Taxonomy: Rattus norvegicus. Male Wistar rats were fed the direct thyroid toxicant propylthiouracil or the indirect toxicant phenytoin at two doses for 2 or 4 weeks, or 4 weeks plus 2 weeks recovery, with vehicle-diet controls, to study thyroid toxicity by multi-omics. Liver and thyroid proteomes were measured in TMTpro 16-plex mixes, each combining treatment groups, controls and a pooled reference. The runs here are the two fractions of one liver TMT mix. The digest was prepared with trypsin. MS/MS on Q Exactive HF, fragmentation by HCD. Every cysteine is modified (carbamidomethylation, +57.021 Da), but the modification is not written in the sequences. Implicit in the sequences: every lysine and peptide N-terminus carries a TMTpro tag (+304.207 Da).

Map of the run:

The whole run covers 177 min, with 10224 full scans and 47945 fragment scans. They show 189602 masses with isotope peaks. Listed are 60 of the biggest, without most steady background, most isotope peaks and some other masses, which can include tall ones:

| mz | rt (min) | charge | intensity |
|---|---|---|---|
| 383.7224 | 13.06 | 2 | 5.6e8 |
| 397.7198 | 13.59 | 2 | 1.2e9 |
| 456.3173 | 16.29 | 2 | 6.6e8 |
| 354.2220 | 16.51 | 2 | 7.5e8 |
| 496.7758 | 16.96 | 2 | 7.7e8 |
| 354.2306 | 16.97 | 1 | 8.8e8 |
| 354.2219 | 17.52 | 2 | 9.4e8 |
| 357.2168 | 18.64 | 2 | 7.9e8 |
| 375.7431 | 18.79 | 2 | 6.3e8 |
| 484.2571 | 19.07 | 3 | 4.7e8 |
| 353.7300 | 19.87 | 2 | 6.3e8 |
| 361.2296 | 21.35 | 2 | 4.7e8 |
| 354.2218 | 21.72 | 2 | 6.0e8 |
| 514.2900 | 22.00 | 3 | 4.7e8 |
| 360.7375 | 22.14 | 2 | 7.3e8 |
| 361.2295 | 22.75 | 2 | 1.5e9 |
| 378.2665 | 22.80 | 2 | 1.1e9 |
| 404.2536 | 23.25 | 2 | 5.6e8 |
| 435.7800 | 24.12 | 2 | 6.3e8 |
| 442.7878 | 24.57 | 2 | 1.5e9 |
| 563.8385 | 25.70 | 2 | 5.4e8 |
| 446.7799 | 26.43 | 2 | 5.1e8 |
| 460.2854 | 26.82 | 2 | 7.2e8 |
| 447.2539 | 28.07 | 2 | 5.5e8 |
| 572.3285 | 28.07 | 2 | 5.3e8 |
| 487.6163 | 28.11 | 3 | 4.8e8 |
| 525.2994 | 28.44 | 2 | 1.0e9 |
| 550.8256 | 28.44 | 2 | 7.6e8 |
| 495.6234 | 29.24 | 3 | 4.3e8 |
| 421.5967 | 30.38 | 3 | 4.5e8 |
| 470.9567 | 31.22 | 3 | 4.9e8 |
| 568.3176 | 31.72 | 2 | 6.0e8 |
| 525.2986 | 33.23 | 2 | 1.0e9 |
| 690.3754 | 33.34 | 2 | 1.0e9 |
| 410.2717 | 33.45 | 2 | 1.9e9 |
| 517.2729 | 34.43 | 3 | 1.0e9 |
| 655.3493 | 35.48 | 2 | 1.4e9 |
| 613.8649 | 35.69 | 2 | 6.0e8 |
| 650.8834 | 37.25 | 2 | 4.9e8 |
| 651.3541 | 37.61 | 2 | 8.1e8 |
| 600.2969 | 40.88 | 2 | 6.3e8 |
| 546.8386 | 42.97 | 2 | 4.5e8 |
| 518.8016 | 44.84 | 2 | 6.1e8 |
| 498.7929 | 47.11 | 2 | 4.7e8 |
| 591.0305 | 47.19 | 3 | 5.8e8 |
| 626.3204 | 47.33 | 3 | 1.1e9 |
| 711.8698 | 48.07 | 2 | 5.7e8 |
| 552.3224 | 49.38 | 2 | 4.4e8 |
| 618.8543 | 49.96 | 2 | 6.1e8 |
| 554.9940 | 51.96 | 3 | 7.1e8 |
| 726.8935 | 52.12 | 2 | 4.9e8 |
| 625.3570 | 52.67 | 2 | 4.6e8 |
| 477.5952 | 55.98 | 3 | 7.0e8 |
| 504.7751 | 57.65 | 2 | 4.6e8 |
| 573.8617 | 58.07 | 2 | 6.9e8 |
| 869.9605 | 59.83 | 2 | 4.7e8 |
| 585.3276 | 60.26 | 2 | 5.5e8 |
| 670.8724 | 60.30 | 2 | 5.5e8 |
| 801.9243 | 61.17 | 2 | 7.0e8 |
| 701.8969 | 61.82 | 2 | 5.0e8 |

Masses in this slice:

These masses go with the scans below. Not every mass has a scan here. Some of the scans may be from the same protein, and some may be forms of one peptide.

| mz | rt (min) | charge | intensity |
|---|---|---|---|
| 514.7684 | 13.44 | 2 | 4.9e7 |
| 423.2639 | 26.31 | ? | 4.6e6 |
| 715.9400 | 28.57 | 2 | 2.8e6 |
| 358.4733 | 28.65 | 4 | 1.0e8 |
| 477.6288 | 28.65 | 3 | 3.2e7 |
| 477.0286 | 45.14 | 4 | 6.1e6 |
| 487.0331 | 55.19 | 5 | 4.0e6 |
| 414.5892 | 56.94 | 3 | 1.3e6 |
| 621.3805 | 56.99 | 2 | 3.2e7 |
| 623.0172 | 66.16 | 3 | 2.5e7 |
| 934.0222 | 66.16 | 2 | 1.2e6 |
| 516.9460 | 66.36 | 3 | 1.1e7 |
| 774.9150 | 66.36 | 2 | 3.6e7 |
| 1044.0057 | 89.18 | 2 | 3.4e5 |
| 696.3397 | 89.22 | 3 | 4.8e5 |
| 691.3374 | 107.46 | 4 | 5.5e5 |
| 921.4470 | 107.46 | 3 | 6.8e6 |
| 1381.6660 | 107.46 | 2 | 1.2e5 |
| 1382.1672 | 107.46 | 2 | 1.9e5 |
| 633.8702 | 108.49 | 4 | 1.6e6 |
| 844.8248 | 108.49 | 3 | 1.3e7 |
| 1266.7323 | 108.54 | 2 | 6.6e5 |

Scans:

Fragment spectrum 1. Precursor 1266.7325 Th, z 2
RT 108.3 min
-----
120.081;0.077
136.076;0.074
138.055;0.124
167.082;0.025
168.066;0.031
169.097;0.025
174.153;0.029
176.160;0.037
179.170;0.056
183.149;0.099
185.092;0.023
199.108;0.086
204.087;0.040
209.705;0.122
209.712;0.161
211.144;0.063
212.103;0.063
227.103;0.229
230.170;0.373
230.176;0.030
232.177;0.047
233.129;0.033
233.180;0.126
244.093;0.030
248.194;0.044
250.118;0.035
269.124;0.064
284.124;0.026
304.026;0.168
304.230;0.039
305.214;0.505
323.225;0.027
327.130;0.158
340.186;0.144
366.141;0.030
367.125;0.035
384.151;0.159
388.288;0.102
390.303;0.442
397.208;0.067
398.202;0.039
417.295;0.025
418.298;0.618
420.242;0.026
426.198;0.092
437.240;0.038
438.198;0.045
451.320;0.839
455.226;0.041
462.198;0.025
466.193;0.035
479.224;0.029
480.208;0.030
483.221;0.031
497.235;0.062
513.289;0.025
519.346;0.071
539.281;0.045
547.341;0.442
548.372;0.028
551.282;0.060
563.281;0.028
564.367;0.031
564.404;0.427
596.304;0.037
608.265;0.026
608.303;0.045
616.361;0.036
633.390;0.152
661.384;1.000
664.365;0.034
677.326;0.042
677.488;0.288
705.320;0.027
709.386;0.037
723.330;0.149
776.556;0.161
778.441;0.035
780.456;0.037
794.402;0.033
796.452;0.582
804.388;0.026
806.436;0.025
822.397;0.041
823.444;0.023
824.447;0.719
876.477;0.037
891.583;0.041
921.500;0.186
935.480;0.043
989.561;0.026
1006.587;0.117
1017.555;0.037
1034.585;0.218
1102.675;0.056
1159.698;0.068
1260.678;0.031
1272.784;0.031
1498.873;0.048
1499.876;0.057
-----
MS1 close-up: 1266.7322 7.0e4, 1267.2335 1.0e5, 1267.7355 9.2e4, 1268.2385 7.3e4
What each peak is: y_1 +K 451.32; y_2 +L 564.40; y_3 +L 677.49; y_4 +V 776.56; y_5 +D 891.58; y_7 +PN 1102.68; y_8 +G 1159.70; y_9 +L 1272.78; y_11 +PE 1498.87; b_1 +L 418.30; b_2 +E 547.34; b_3 +N 661.38; b_4 +Y 824.45; b_5 +P 921.50; b_6 +I 1034.59; b_8 +PE 1260.68; b_4-18 806.44; b_6-17 1017.56; a_1 390.30; a_2 519.35; a_3 633.39; a_4 796.45; a_6 1006.59; internal-PI-28 183.15; internal-PE-28 199.11; internal-PI 211.14; internal-PN 212.10; internal-PE 227.10; internal-EN 244.09; internal-GPN 269.12; internal-PND 327.13; internal-IPE 340.19; internal-GPND 384.15; internal-PELG 397.21; internal-PNDV 426.20; internal-PIPE 437.24; internal-PNDVL 539.28; internal-PELGPN 608.30; Y immonium 136.08; cleaved tag 305.21; y_11 iso1 1499.88
Call: LENYPIPELGPNDVLLK - secure, 99%

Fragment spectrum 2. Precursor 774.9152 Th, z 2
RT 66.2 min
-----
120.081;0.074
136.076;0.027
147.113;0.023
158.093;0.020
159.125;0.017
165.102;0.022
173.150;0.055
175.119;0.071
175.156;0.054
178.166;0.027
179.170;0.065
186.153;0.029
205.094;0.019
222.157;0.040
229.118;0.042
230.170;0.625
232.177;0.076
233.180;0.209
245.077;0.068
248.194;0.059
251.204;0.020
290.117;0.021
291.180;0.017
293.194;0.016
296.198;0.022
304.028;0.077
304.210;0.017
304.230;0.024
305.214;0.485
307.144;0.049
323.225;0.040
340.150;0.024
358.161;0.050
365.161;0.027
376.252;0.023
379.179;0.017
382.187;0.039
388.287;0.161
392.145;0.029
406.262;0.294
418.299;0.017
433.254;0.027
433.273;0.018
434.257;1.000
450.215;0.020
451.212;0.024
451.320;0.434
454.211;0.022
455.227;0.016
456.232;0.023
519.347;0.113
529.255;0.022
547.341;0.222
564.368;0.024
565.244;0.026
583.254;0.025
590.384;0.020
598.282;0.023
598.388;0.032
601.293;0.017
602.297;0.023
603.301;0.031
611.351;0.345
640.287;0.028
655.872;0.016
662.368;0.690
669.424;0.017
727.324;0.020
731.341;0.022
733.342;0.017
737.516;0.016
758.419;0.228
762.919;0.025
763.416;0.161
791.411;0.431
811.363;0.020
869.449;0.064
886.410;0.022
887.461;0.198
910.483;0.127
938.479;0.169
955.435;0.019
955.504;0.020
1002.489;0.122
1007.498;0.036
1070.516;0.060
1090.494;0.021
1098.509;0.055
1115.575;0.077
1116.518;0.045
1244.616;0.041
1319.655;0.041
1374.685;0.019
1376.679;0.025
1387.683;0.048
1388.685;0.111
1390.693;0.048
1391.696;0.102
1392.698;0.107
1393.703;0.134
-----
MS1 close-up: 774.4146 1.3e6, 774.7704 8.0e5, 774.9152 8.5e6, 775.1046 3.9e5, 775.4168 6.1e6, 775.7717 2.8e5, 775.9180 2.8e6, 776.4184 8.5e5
What each peak is: y_1 +K 451.32; y_2 +C 611.35; y_3 +F 758.42; y_4 +E 887.46; y_5 +D 1002.49; y_6 +I 1115.58; b_1 +E 434.26; b_2 +I 547.34; b_3 +D 662.37; b_4 +E 791.41; b_5 +F 938.48; b_6 +C 1098.51; y_4-18 869.45; a_1 406.26; a_2 519.35; a_4 763.42; a_5 910.48; a_6 1070.52; internal-ID 229.12; internal-DE 245.08; internal-IDE-18 340.15; internal-IDE 358.16; internal-DEF 392.15; F immonium 120.08; cleaved tag 305.21
Call: EIDEFCK - secure, 99%

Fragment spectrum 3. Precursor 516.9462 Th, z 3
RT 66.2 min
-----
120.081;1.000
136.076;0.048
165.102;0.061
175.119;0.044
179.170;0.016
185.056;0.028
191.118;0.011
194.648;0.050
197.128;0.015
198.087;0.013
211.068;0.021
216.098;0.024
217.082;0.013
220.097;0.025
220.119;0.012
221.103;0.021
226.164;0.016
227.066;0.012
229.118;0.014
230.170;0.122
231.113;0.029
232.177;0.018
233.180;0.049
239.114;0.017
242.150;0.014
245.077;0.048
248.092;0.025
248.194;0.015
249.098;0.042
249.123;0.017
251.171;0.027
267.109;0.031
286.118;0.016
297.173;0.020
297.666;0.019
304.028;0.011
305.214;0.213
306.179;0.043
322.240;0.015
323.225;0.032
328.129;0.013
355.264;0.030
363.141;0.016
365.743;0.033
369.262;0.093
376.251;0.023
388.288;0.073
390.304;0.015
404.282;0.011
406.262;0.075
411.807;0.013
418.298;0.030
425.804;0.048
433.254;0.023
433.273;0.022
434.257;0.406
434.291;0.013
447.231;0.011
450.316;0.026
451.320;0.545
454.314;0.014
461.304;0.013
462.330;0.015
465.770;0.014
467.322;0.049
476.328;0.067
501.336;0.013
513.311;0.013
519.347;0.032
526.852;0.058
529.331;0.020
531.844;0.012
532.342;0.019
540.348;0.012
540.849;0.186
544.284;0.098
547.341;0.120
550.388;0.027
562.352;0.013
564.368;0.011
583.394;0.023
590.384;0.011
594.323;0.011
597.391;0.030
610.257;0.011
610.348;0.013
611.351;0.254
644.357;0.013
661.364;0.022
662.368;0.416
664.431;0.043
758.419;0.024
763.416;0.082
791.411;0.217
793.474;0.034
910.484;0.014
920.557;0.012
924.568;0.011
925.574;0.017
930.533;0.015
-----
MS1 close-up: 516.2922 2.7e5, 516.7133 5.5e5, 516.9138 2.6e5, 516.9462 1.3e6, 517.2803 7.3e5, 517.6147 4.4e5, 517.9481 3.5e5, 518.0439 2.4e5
The same neutral mass as scan 2, at another charge and at about the same time. The peaks in common include scan 2's b_1, b_2, b_3, b_4, y_1, y_2 and y_3.
What each peak is: y_1 +K 451.32; y_1^2+ 226.16; y_2 +C 611.35; y_2^2+ 306.18; y_3 +F 758.42; b_1 +E 434.26; b_2 +I 547.34; b_3 +D 662.37; b_4 +E 791.41; y_1-17 434.29; y_2-17 594.32; y_2-17^2+ 297.67; b_2-18 529.33; b_3-18 644.36; a_1 406.26; a_2 519.35; a_4 763.42; internal-DE-28 217.08; internal-DE-18 227.07; internal-ID 229.12; internal-DE 245.08; F immonium 120.08; cleaved tag 305.21
Call: EIDEFCK - secure, 99%

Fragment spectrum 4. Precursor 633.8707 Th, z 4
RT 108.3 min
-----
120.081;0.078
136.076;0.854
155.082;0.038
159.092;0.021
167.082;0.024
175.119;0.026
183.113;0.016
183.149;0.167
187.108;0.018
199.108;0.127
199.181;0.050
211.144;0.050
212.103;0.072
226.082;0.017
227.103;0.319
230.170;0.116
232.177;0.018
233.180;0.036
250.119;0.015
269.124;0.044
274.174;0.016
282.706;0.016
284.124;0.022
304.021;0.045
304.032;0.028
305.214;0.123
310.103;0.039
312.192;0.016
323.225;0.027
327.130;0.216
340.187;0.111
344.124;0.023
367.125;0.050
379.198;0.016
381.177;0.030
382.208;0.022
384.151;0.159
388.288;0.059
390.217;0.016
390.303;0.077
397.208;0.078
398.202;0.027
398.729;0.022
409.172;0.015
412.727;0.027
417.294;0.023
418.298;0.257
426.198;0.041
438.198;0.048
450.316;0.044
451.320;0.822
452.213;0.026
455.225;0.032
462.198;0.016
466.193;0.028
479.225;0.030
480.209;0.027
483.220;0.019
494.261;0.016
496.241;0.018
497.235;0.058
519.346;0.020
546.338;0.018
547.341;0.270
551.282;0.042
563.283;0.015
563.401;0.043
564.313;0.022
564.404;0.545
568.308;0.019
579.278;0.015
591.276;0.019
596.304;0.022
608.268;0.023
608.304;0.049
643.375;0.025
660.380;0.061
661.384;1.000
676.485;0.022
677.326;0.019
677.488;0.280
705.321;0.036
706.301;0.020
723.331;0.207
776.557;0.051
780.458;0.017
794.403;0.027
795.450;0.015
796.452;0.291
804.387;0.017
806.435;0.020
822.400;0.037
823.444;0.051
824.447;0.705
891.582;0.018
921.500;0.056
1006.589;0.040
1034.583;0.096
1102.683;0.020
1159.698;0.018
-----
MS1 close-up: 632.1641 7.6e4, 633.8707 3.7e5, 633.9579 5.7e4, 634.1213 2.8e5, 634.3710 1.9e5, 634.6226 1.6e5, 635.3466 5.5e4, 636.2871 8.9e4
Same neutral mass as scan 1, at another charge and at about the same time. The peaks in common include scan 1's b_6, y_1, y_2, y_3, y_4, y_5, y_7 and y_8.
What each peak is: y_1 +K 451.32; y_2 +L 564.40; y_2^2+ 282.71; y_3 +L 677.49; y_4 +V 776.56; y_5 +D 891.58; y_7 +PN 1102.68; y_8 +G 1159.70; b_1 +L 418.30; b_2 +E 547.34; b_3 +N 661.38; b_4 +Y 824.45; b_5 +P 921.50; b_6 +I 1034.58; b_3-18 643.38; b_4-18 806.44; a_1 390.30; a_2 519.35; a_4 796.45; a_6 1006.59; internal-GP 155.08; internal-PI-28 183.15; internal-PE-28 199.11; internal-PI 211.14; internal-PN 212.10; internal-PE 227.10; internal-GPN 269.12; internal-PND 327.13; internal-IPE 340.19; internal-LGPN 382.21; internal-GPND 384.15; internal-PELG 397.21; internal-PNDV 426.20; internal-PELGP 494.26; internal-PELGPN 608.30; Y immonium 136.08; cleaved tag 305.21
Call: LENYPIPELGPNDVLLK - secure, 99%

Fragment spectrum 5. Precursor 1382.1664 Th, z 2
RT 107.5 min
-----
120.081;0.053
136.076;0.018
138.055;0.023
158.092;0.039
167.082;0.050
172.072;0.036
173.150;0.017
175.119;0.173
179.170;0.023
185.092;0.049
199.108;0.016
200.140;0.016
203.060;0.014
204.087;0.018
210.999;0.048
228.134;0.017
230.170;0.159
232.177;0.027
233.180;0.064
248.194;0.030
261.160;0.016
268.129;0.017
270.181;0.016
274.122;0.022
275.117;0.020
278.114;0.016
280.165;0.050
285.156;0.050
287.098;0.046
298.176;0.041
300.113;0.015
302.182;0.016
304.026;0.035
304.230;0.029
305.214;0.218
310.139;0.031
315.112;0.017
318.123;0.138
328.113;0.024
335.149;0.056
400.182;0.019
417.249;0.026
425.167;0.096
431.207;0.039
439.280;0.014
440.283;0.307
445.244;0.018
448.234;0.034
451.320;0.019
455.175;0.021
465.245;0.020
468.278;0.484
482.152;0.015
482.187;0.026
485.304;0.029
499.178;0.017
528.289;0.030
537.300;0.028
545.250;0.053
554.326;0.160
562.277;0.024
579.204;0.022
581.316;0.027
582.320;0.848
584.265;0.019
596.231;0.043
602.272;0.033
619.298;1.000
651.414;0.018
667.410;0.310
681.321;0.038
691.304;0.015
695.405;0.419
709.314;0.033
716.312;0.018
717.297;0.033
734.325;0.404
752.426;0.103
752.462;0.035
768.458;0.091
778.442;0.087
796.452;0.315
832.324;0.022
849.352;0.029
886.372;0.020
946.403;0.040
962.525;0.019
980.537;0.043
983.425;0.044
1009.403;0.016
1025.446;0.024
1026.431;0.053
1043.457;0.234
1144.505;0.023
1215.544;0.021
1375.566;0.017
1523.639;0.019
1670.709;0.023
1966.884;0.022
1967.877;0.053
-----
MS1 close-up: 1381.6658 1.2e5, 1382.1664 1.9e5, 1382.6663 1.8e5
What each peak is: y_1 +R 175.12; y_2 +C 335.15; y_3 +L 448.23; y_4 +N 562.28; y_5 +G 619.30; y_6 +D 734.33; y_7 +D 849.35; y_8 +P 946.40; y_9 +P 1043.46; y_10 +T 1144.51; y_11 +A 1215.54; y_12 +C 1375.57; y_17 1966.88; b_1 +Y 468.28; b_2 +N 582.32; b_3 +L 695.41; b_4 +T 796.45; b_6 +PS 980.54; y_1-17 158.09; y_2-17 318.12; y_3-17 431.21; y_4-17 545.25; y_5-17 602.27; y_6-18 716.31; y_6-17 717.30; y_7-17 832.32; y_9-18 1025.45; y_9-17 1026.43; b_4-18 778.44; b_6-18 962.53; a_1 440.28; a_2 554.33; a_3 667.41; a_4 768.46; internal-PS-18 167.08; internal-GN 172.07; internal-PS 185.09; internal-TP 199.11; internal-NL-28 200.14; internal-NL 228.13; internal-IF 261.16; internal-LC 274.12; internal-PSI-18 280.17; internal-GNL 285.16; internal-DGN 287.10; internal-PSI 298.18; internal-PPD 310.14; internal-PDD 328.11; internal-DGNL 400.18; internal-PPDD 425.17; internal-PSIF 445.24; internal-FFC 455.18; internal-PPDDG 482.19; internal-PDDGN 499.18; internal-PPDDGN 596.23; F immonium 120.08; Y immonium 136.08; cleaved tag 305.21; y_17 iso1 1967.88
Call: YNLTPSIFFCATPPDDGNLCR picked at isotope +1 - secure, 99%

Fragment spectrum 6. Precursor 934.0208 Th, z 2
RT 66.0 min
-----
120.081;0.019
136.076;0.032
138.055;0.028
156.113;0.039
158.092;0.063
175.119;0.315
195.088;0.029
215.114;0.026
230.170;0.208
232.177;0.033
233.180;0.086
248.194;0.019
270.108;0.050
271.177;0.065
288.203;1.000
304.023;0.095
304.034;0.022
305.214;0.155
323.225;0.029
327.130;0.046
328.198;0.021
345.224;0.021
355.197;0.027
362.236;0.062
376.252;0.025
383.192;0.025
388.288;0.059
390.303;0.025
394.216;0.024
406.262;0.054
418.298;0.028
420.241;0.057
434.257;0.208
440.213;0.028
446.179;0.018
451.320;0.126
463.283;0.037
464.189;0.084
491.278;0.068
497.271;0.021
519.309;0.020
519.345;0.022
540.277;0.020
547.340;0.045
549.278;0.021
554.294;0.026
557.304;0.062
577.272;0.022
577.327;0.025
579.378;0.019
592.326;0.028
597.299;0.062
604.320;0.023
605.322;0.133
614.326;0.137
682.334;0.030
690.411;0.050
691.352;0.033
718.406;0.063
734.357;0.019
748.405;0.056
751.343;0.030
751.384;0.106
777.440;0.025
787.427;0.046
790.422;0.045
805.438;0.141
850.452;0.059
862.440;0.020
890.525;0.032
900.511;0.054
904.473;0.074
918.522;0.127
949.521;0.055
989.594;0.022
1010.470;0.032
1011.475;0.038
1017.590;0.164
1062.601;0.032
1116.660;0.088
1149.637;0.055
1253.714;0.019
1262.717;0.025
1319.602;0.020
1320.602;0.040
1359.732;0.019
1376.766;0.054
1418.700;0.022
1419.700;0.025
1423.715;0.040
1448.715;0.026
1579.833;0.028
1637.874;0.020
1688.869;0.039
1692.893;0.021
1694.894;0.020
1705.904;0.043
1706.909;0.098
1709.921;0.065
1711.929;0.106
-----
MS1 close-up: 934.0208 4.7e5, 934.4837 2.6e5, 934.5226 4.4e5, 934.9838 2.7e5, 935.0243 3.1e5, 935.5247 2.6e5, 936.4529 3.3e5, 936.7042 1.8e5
What each peak is: y_1 +R 175.12; y_2 +I 288.20; y_5 +PGD 557.30; y_6 +G 614.33; y_7 +H 751.38; y_8 +V 850.45; y_9 +V 949.52; y_10 +L 1062.60; y_11 +S 1149.64; y_12 +L 1262.72; y_13 +N 1376.77; b_1 +G 362.24; b_2 +E 491.28; b_3 +N 605.32; b_4 +L 718.41; b_5 +S 805.44; b_6 +L 918.52; b_7 +V 1017.59; b_8 +V 1116.66; b_9 +H 1253.71; b_13 1579.83; b_13^2+ 790.42; y_1-17 158.09; y_2-17 271.18; y_5-17 540.28; y_6-17 597.30; y_7-17 734.36; y_13-17 1359.73; b_5-18 787.43; b_6-18 900.51; a_2 463.28; a_3 577.33; a_4 690.41; a_5 777.44; a_6 890.53; a_7 989.59; internal-HG 195.09; internal-PGD 270.11; internal-GPGD 327.13; internal-PGDI 383.19; cleaved tag 305.21
Call: GENLSLVVHGPGDIR - secure, 99%

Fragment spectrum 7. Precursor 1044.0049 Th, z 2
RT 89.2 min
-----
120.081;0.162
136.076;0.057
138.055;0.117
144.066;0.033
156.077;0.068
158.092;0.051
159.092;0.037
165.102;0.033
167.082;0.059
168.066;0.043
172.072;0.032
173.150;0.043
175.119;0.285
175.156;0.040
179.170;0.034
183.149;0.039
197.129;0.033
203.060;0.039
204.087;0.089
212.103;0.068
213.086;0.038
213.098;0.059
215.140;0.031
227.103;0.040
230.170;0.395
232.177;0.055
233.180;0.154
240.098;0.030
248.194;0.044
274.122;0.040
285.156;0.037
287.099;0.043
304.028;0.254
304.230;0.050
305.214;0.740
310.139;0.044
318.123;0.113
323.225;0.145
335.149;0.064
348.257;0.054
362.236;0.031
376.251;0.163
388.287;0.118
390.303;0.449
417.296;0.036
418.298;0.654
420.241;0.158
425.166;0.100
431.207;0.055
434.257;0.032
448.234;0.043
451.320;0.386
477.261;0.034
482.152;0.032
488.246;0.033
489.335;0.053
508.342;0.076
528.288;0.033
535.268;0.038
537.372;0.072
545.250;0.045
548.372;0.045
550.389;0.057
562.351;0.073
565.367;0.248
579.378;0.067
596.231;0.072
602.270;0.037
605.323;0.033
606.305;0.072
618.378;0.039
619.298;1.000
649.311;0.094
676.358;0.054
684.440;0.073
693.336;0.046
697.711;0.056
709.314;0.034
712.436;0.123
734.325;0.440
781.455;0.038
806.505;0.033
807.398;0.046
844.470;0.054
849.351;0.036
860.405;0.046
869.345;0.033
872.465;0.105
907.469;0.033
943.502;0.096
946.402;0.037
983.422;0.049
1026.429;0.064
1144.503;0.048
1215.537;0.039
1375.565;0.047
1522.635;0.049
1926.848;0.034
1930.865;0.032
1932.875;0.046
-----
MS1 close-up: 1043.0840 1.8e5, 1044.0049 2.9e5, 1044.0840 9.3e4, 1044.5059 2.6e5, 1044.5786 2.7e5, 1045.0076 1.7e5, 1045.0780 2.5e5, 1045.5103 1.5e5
What each peak is: y_1 +R 175.12; y_2 +C 335.15; y_3 +L 448.23; y_5 +GN 619.30; y_6 +D 734.33; y_7 +D 849.35; y_8 +P 946.40; y_10 +TP 1144.50; y_11 +A 1215.54; y_12 +C 1375.57; y_13 +F 1522.64; b_1 +I 418.30; b_2 +F 565.37; b_3 +F 712.44; b_4 +C 872.47; b_5 +A 943.50; y_1-17 158.09; y_2-17 318.12; y_3-17 431.21; y_4-17 545.25; y_5-17 602.27; y_9-17 1026.43; a_1 390.30; a_2 537.37; a_3 684.44; a_4 844.47; internal-GN 172.07; internal-PD 213.09; internal-LC 274.12; internal-GNL 285.16; internal-DGN 287.10; internal-PPD 310.14; internal-PPDD 425.17; internal-PPDDGN 596.23; F immonium 120.08; cleaved tag 305.21
Call: IFFCATPPDDGNLCR - secure, 99%

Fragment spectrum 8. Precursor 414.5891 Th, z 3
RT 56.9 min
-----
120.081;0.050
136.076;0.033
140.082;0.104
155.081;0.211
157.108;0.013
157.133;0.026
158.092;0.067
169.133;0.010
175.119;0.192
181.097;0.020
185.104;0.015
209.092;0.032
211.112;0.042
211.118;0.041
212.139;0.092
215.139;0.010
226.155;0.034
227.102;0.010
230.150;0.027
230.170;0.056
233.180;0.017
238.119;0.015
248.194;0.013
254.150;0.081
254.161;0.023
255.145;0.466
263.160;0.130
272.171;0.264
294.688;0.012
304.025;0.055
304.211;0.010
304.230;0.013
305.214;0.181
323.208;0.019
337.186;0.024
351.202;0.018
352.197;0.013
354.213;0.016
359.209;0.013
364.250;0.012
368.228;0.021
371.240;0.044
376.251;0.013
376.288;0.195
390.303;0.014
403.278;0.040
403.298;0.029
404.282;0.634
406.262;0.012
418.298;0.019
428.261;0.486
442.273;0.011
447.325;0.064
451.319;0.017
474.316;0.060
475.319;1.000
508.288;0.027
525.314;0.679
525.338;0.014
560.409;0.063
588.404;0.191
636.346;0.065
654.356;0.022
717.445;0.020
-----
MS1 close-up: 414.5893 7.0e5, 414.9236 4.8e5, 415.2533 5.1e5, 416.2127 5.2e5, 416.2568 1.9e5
What each peak is: y_1 +R 175.12; y_2 +P 272.17; y_3 +V 371.24; y_4 +G 428.26; y_5 +P 525.31; y_5^2+ 263.16; y_6 +E 654.36; b_1 +V 404.28; b_2 +A 475.32; b_3 +I 588.40; b_4 +E 717.45; y_1-18 157.11; y_1-17 158.09; y_2-18 254.16; y_2-17 255.15; y_3-17 354.21; y_5-17 508.29; y_6-18 636.35; a_1 376.29; a_2 447.33; a_3 560.41; internal-PG 155.08; internal-EP-18 209.09; internal-EP 227.10; internal-PGV 254.15; internal-PGVP 351.20; cleaved tag 305.21
Call: VAIEPGVPR - secure, 99%

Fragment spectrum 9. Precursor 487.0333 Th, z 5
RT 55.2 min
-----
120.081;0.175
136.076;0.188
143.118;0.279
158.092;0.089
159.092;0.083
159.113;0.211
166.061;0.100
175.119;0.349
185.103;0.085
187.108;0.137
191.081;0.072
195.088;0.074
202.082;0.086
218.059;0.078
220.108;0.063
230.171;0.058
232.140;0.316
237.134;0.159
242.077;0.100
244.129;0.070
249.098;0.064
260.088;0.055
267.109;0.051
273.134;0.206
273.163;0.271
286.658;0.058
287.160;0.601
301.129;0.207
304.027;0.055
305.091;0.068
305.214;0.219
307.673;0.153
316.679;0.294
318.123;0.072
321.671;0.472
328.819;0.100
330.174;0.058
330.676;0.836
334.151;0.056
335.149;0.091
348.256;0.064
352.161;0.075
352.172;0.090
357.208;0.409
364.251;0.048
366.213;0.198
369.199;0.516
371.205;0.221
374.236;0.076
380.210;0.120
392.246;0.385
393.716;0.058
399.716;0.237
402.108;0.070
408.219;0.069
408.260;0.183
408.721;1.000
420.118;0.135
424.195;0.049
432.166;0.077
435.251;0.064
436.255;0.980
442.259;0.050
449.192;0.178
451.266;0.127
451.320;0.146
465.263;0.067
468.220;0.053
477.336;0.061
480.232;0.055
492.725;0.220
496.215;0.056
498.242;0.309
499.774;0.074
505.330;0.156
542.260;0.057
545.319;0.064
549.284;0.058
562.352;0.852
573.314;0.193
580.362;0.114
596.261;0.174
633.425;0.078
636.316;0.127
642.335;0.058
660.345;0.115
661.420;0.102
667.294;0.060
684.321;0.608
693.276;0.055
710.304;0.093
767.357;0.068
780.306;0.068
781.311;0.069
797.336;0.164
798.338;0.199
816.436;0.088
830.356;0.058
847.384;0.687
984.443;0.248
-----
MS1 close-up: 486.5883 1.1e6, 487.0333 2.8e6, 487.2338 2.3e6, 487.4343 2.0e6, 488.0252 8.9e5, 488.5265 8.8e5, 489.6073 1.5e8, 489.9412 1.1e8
What each peak is: y_1 +R 175.12; y_2 +G 232.14; y_3 +H 369.20; y_3^2+ 185.10; y_4 +E 498.24; y_5 +W 684.32; y_6 +Y 847.38; y_6^2+ 424.20; y_7 +H 984.44; y_7^2+ 492.73; y_7^3+ 328.82; y_8^2+ +V 542.26; b_1 +M 436.26; b_2 +H 573.31; b_2^2+ 287.16; b_3 +S 660.35; b_3^2+ 330.68; b_4^2+ +V 380.21; b_5 +G 816.44; b_5^2+ 408.72; b_6^2+ +I 465.26; y_1-17 158.09; y_3-17 352.17; y_4-18 480.23; y_5-17 667.29; y_5-17^2+ 334.15; y_6-17 830.36; b_3-18 642.34; b_3-18^2+ 321.67; b_4-18^2+ 371.21; b_5-18^2+ 399.72; a_1 408.26; a_2 545.32; internal-SV-28 159.11; internal-SV 187.11; internal-HG 195.09; internal-CG 218.06; internal-VH 237.13; internal-GSD-18 242.08; internal-SVG 244.13; internal-EH-18 249.10; internal-GSD 260.09; internal-EH 267.11; internal-HY-28 273.13; internal-HY 301.13; internal-CGS 305.09; internal-DVH 352.16; internal-CGSD 420.12; Y immonium 136.08; W immonium 159.09; cleaved tag 305.21
Call: MHSVGICGSDVHYWEHGR - secure, 99%

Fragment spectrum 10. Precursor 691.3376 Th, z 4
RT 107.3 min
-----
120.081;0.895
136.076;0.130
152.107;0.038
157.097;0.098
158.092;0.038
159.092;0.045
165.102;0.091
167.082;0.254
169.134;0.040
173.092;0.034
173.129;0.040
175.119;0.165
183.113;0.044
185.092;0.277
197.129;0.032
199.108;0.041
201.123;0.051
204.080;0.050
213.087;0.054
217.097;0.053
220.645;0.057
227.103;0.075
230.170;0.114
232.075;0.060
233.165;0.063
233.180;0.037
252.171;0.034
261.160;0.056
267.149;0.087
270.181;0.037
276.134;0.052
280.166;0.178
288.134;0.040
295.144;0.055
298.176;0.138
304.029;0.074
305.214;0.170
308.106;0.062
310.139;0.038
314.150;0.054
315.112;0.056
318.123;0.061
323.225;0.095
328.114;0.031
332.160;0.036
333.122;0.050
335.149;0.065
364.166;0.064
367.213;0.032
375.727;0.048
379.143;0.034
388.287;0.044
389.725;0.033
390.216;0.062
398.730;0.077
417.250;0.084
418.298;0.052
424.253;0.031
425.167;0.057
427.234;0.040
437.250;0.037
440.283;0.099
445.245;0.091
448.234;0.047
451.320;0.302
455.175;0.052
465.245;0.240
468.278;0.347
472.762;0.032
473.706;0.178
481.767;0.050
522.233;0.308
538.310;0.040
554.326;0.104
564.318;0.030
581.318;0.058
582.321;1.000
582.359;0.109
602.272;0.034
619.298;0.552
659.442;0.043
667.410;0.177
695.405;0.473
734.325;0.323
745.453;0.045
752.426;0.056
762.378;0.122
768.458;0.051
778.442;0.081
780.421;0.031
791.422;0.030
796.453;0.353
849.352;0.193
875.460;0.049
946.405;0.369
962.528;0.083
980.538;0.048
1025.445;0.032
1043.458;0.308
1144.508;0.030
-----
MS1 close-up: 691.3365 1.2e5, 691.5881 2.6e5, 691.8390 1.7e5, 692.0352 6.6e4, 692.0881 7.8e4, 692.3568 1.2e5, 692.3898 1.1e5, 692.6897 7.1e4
Compared with scan 7, this peptide measures about 675.33 Da heavier. Recurring here: that scan's y_1, y_2, y_3, y_5, y_6, y_7, y_8 and y_10.
What each peak is: y_1 +R 175.12; y_2 +C 335.15; y_3 +L 448.23; y_5 +GN 619.30; y_6 +D 734.33; y_7 +D 849.35; y_8 +P 946.41; y_8^2+ 473.71; y_9 +P 1043.46; y_9^2+ 522.23; y_10 +T 1144.51; b_1 +Y 468.28; b_2 +N 582.32; b_3 +L 695.41; b_4 +T 796.45; b_6 +PS 980.54; y_1-17 158.09; y_2-17 318.12; y_5-17 602.27; y_9-18 1025.45; b_4-18 778.44; b_6-18 962.53; a_1 440.28; a_2 554.33; a_3 667.41; a_4 768.46; internal-PS-28 157.10; internal-PS-18 167.08; internal-AT 173.09; internal-SI-28 173.13; internal-SI-18 183.11; internal-PS 185.09; internal-TP 199.11; internal-SI 201.12; internal-CA-28 204.08; internal-PD 213.09; internal-CA 232.08; internal-IF-28 233.17; internal-IF 261.16; internal-FF-28 267.15; internal-PSI-18 280.17; internal-FF 295.14; internal-PSI 298.18; internal-FC 308.11; internal-PPD 310.14; internal-CAT-18 315.11; internal-PDD 328.11; internal-CAT 333.12; internal-FCA 379.14; internal-PPDD 425.17; internal-PSIF 445.25; internal-FFC 455.18; F immonium 120.08; Y immonium 136.08; cleaved tag 305.21
Call: YNLTPSIFFCATPPDDGNLCR - secure, 99%

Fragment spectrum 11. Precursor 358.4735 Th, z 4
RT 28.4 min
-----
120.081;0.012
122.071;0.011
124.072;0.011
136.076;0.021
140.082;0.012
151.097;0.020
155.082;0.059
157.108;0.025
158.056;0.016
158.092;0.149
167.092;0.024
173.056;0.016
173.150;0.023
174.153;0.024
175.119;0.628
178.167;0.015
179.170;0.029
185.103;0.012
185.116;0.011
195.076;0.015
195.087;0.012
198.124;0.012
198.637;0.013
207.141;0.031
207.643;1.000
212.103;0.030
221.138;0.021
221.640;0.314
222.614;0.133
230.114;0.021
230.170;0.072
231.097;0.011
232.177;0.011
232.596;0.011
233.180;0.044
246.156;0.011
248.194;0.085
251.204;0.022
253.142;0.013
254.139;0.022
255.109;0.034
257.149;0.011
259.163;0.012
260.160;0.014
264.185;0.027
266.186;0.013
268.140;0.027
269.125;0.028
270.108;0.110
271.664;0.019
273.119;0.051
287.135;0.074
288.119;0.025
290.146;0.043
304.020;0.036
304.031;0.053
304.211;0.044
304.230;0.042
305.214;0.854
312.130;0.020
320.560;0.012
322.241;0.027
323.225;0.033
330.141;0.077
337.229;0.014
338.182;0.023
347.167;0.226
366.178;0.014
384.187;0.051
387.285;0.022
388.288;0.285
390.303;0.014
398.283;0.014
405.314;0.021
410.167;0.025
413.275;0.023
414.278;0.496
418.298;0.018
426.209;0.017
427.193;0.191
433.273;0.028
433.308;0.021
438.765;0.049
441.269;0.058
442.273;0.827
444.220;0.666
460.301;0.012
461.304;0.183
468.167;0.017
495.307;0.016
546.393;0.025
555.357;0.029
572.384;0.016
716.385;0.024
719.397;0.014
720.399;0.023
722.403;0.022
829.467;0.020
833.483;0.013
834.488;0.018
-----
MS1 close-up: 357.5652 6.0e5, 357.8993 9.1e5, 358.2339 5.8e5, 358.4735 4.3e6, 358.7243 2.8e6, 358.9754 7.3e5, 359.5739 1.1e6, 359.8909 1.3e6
What each peak is: y_1 +R 175.12; y_2 +D 290.15; y_3 +G 347.17; y_4 +P 444.22; y_4^2+ 222.61; y_5^2+ +K 438.77; y_6^2+ +L 495.31; b_1 +H 442.27; b_1^2+ 221.64; b_2 +L 555.36; y_1-18 157.11; y_1-17 158.09; y_2-17 273.12; y_3-17 330.14; y_4-18 426.21; y_4-17 427.19; a_1 414.28; internal-PG 155.08; internal-GD 173.06; internal-PGD 270.11; internal-LK 546.39; cleaved tag 305.21
Call: HLKPGDR - secure, 99%

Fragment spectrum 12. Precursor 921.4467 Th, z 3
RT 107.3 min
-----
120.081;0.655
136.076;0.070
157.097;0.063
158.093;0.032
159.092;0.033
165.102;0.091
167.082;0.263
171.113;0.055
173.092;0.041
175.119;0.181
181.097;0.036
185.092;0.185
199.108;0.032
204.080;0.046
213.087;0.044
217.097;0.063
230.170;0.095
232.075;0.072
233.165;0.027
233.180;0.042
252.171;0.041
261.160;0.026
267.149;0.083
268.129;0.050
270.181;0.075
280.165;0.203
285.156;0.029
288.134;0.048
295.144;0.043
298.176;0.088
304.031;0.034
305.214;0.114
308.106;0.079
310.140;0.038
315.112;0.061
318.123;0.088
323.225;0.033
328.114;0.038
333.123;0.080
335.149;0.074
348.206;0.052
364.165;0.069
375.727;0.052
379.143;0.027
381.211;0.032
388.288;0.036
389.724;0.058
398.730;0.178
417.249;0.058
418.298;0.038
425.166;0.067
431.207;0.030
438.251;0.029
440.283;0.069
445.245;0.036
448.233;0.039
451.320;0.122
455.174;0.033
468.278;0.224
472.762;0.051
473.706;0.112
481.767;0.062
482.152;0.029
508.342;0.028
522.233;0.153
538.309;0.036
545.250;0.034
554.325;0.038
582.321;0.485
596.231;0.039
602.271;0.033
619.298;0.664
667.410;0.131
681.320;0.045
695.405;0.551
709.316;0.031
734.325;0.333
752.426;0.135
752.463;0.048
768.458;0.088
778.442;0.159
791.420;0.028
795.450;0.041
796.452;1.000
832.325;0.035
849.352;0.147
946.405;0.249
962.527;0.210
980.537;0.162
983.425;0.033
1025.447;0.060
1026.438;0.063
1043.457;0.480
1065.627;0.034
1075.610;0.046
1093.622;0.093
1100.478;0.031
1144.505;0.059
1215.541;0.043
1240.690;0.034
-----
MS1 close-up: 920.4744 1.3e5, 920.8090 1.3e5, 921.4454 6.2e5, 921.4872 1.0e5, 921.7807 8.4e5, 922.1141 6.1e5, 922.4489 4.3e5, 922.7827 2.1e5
Same neutral mass as scan 10, in a different charge state and at about the same time. Shared peaks include that scan's y_5, y_6, y_7, y_8, y_8^2+, y_9, y_9^2+ and y_10.
What each peak is: y_1 +R 175.12; y_2 +C 335.15; y_3 +L 448.23; y_5 +GN 619.30; y_6 +D 734.33; y_7 +D 849.35; y_8 +P 946.41; y_8^2+ 473.71; y_9 +P 1043.46; y_9^2+ 522.23; y_10 +T 1144.51; y_11 +A 1215.54; b_1 +Y 468.28; b_2 +N 582.32; b_3 +L 695.41; b_4 +T 796.45; b_6 +PS 980.54; b_7 +I 1093.62; b_8 +F 1240.69; y_1-17 158.09; y_2-17 318.12; y_3-17 431.21; y_4-17 545.25; y_5-17 602.27; y_7-17 832.33; y_9-18 1025.45; y_9-17 1026.44; b_4-18 778.44; b_6-18 962.53; b_7-18 1075.61; a_1 440.28; a_2 554.33; a_3 667.41; a_4 768.46; a_7 1065.63; internal-PS-28 157.10; internal-PS-18 167.08; internal-TP-28 171.11; internal-AT 173.09; internal-TP-18 181.10; internal-PS 185.09; internal-TP 199.11; internal-CA-28 204.08; internal-PD 213.09; internal-CA 232.08; internal-IF-28 233.17; internal-IF 261.16; internal-FF-28 267.15; internal-PSI-18 280.17; internal-GNL 285.16; internal-FF 295.14; internal-PSI 298.18; internal-FC 308.11; internal-PPD 310.14; internal-CAT-18 315.11; internal-PDD 328.11; internal-CAT 333.12; internal-FCA 379.14; internal-PPDD 425.17; internal-PSIF 445.25; internal-FFC 455.17; internal-PPDDGN 596.23; F immonium 120.08; Y immonium 136.08; cleaved tag 305.21
Call: YNLTPSIFFCATPPDDGNLCR - secure, 99%

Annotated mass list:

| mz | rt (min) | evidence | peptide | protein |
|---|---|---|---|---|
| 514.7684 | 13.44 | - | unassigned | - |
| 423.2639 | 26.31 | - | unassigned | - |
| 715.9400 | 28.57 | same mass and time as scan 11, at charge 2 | HLKPGDR | Sord |
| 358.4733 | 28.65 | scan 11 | HLKPGDR | Sord |
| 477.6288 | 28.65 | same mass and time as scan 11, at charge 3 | HLKPGDR | Sord |
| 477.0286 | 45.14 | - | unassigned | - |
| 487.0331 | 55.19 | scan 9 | MHSVGICGSDVHYWEHGR | Sord |
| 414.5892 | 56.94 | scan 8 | VAIEPGVPR | Sord |
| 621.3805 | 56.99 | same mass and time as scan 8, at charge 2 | VAIEPGVPR | Sord |
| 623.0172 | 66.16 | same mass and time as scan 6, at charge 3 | GENLSLVVHGPGDIR | Sord |
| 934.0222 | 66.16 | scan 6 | GENLSLVVHGPGDIR | Sord |
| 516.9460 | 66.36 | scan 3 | EIDEFCK | Sord |
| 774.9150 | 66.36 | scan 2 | EIDEFCK | Sord |
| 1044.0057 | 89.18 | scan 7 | IFFCATPPDDGNLCR | Sord |
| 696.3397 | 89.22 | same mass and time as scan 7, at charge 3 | IFFCATPPDDGNLCR | Sord |
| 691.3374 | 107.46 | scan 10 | YNLTPSIFFCATPPDDGNLCR | Sord |
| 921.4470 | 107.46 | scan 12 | YNLTPSIFFCATPPDDGNLCR | Sord |
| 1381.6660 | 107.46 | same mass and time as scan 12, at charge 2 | YNLTPSIFFCATPPDDGNLCR | Sord |
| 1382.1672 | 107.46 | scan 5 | YNLTPSIFFCATPPDDGNLCR picked at isotope +1 | Sord |
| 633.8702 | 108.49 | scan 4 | LENYPIPELGPNDVLLK | Sord |
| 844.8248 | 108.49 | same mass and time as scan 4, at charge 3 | LENYPIPELGPNDVLLK | Sord |
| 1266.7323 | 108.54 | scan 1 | LENYPIPELGPNDVLLK | Sord |

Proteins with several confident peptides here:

- Scans 1, 2, 3, 4, 5, 6, 7, 8, 9, 10, 11 and 12: 8 peptides of Sorbitol dehydrogenase (Sord, P27867). These scans cover residues 7-56, 85-107 and 111-131 of its 357 residues.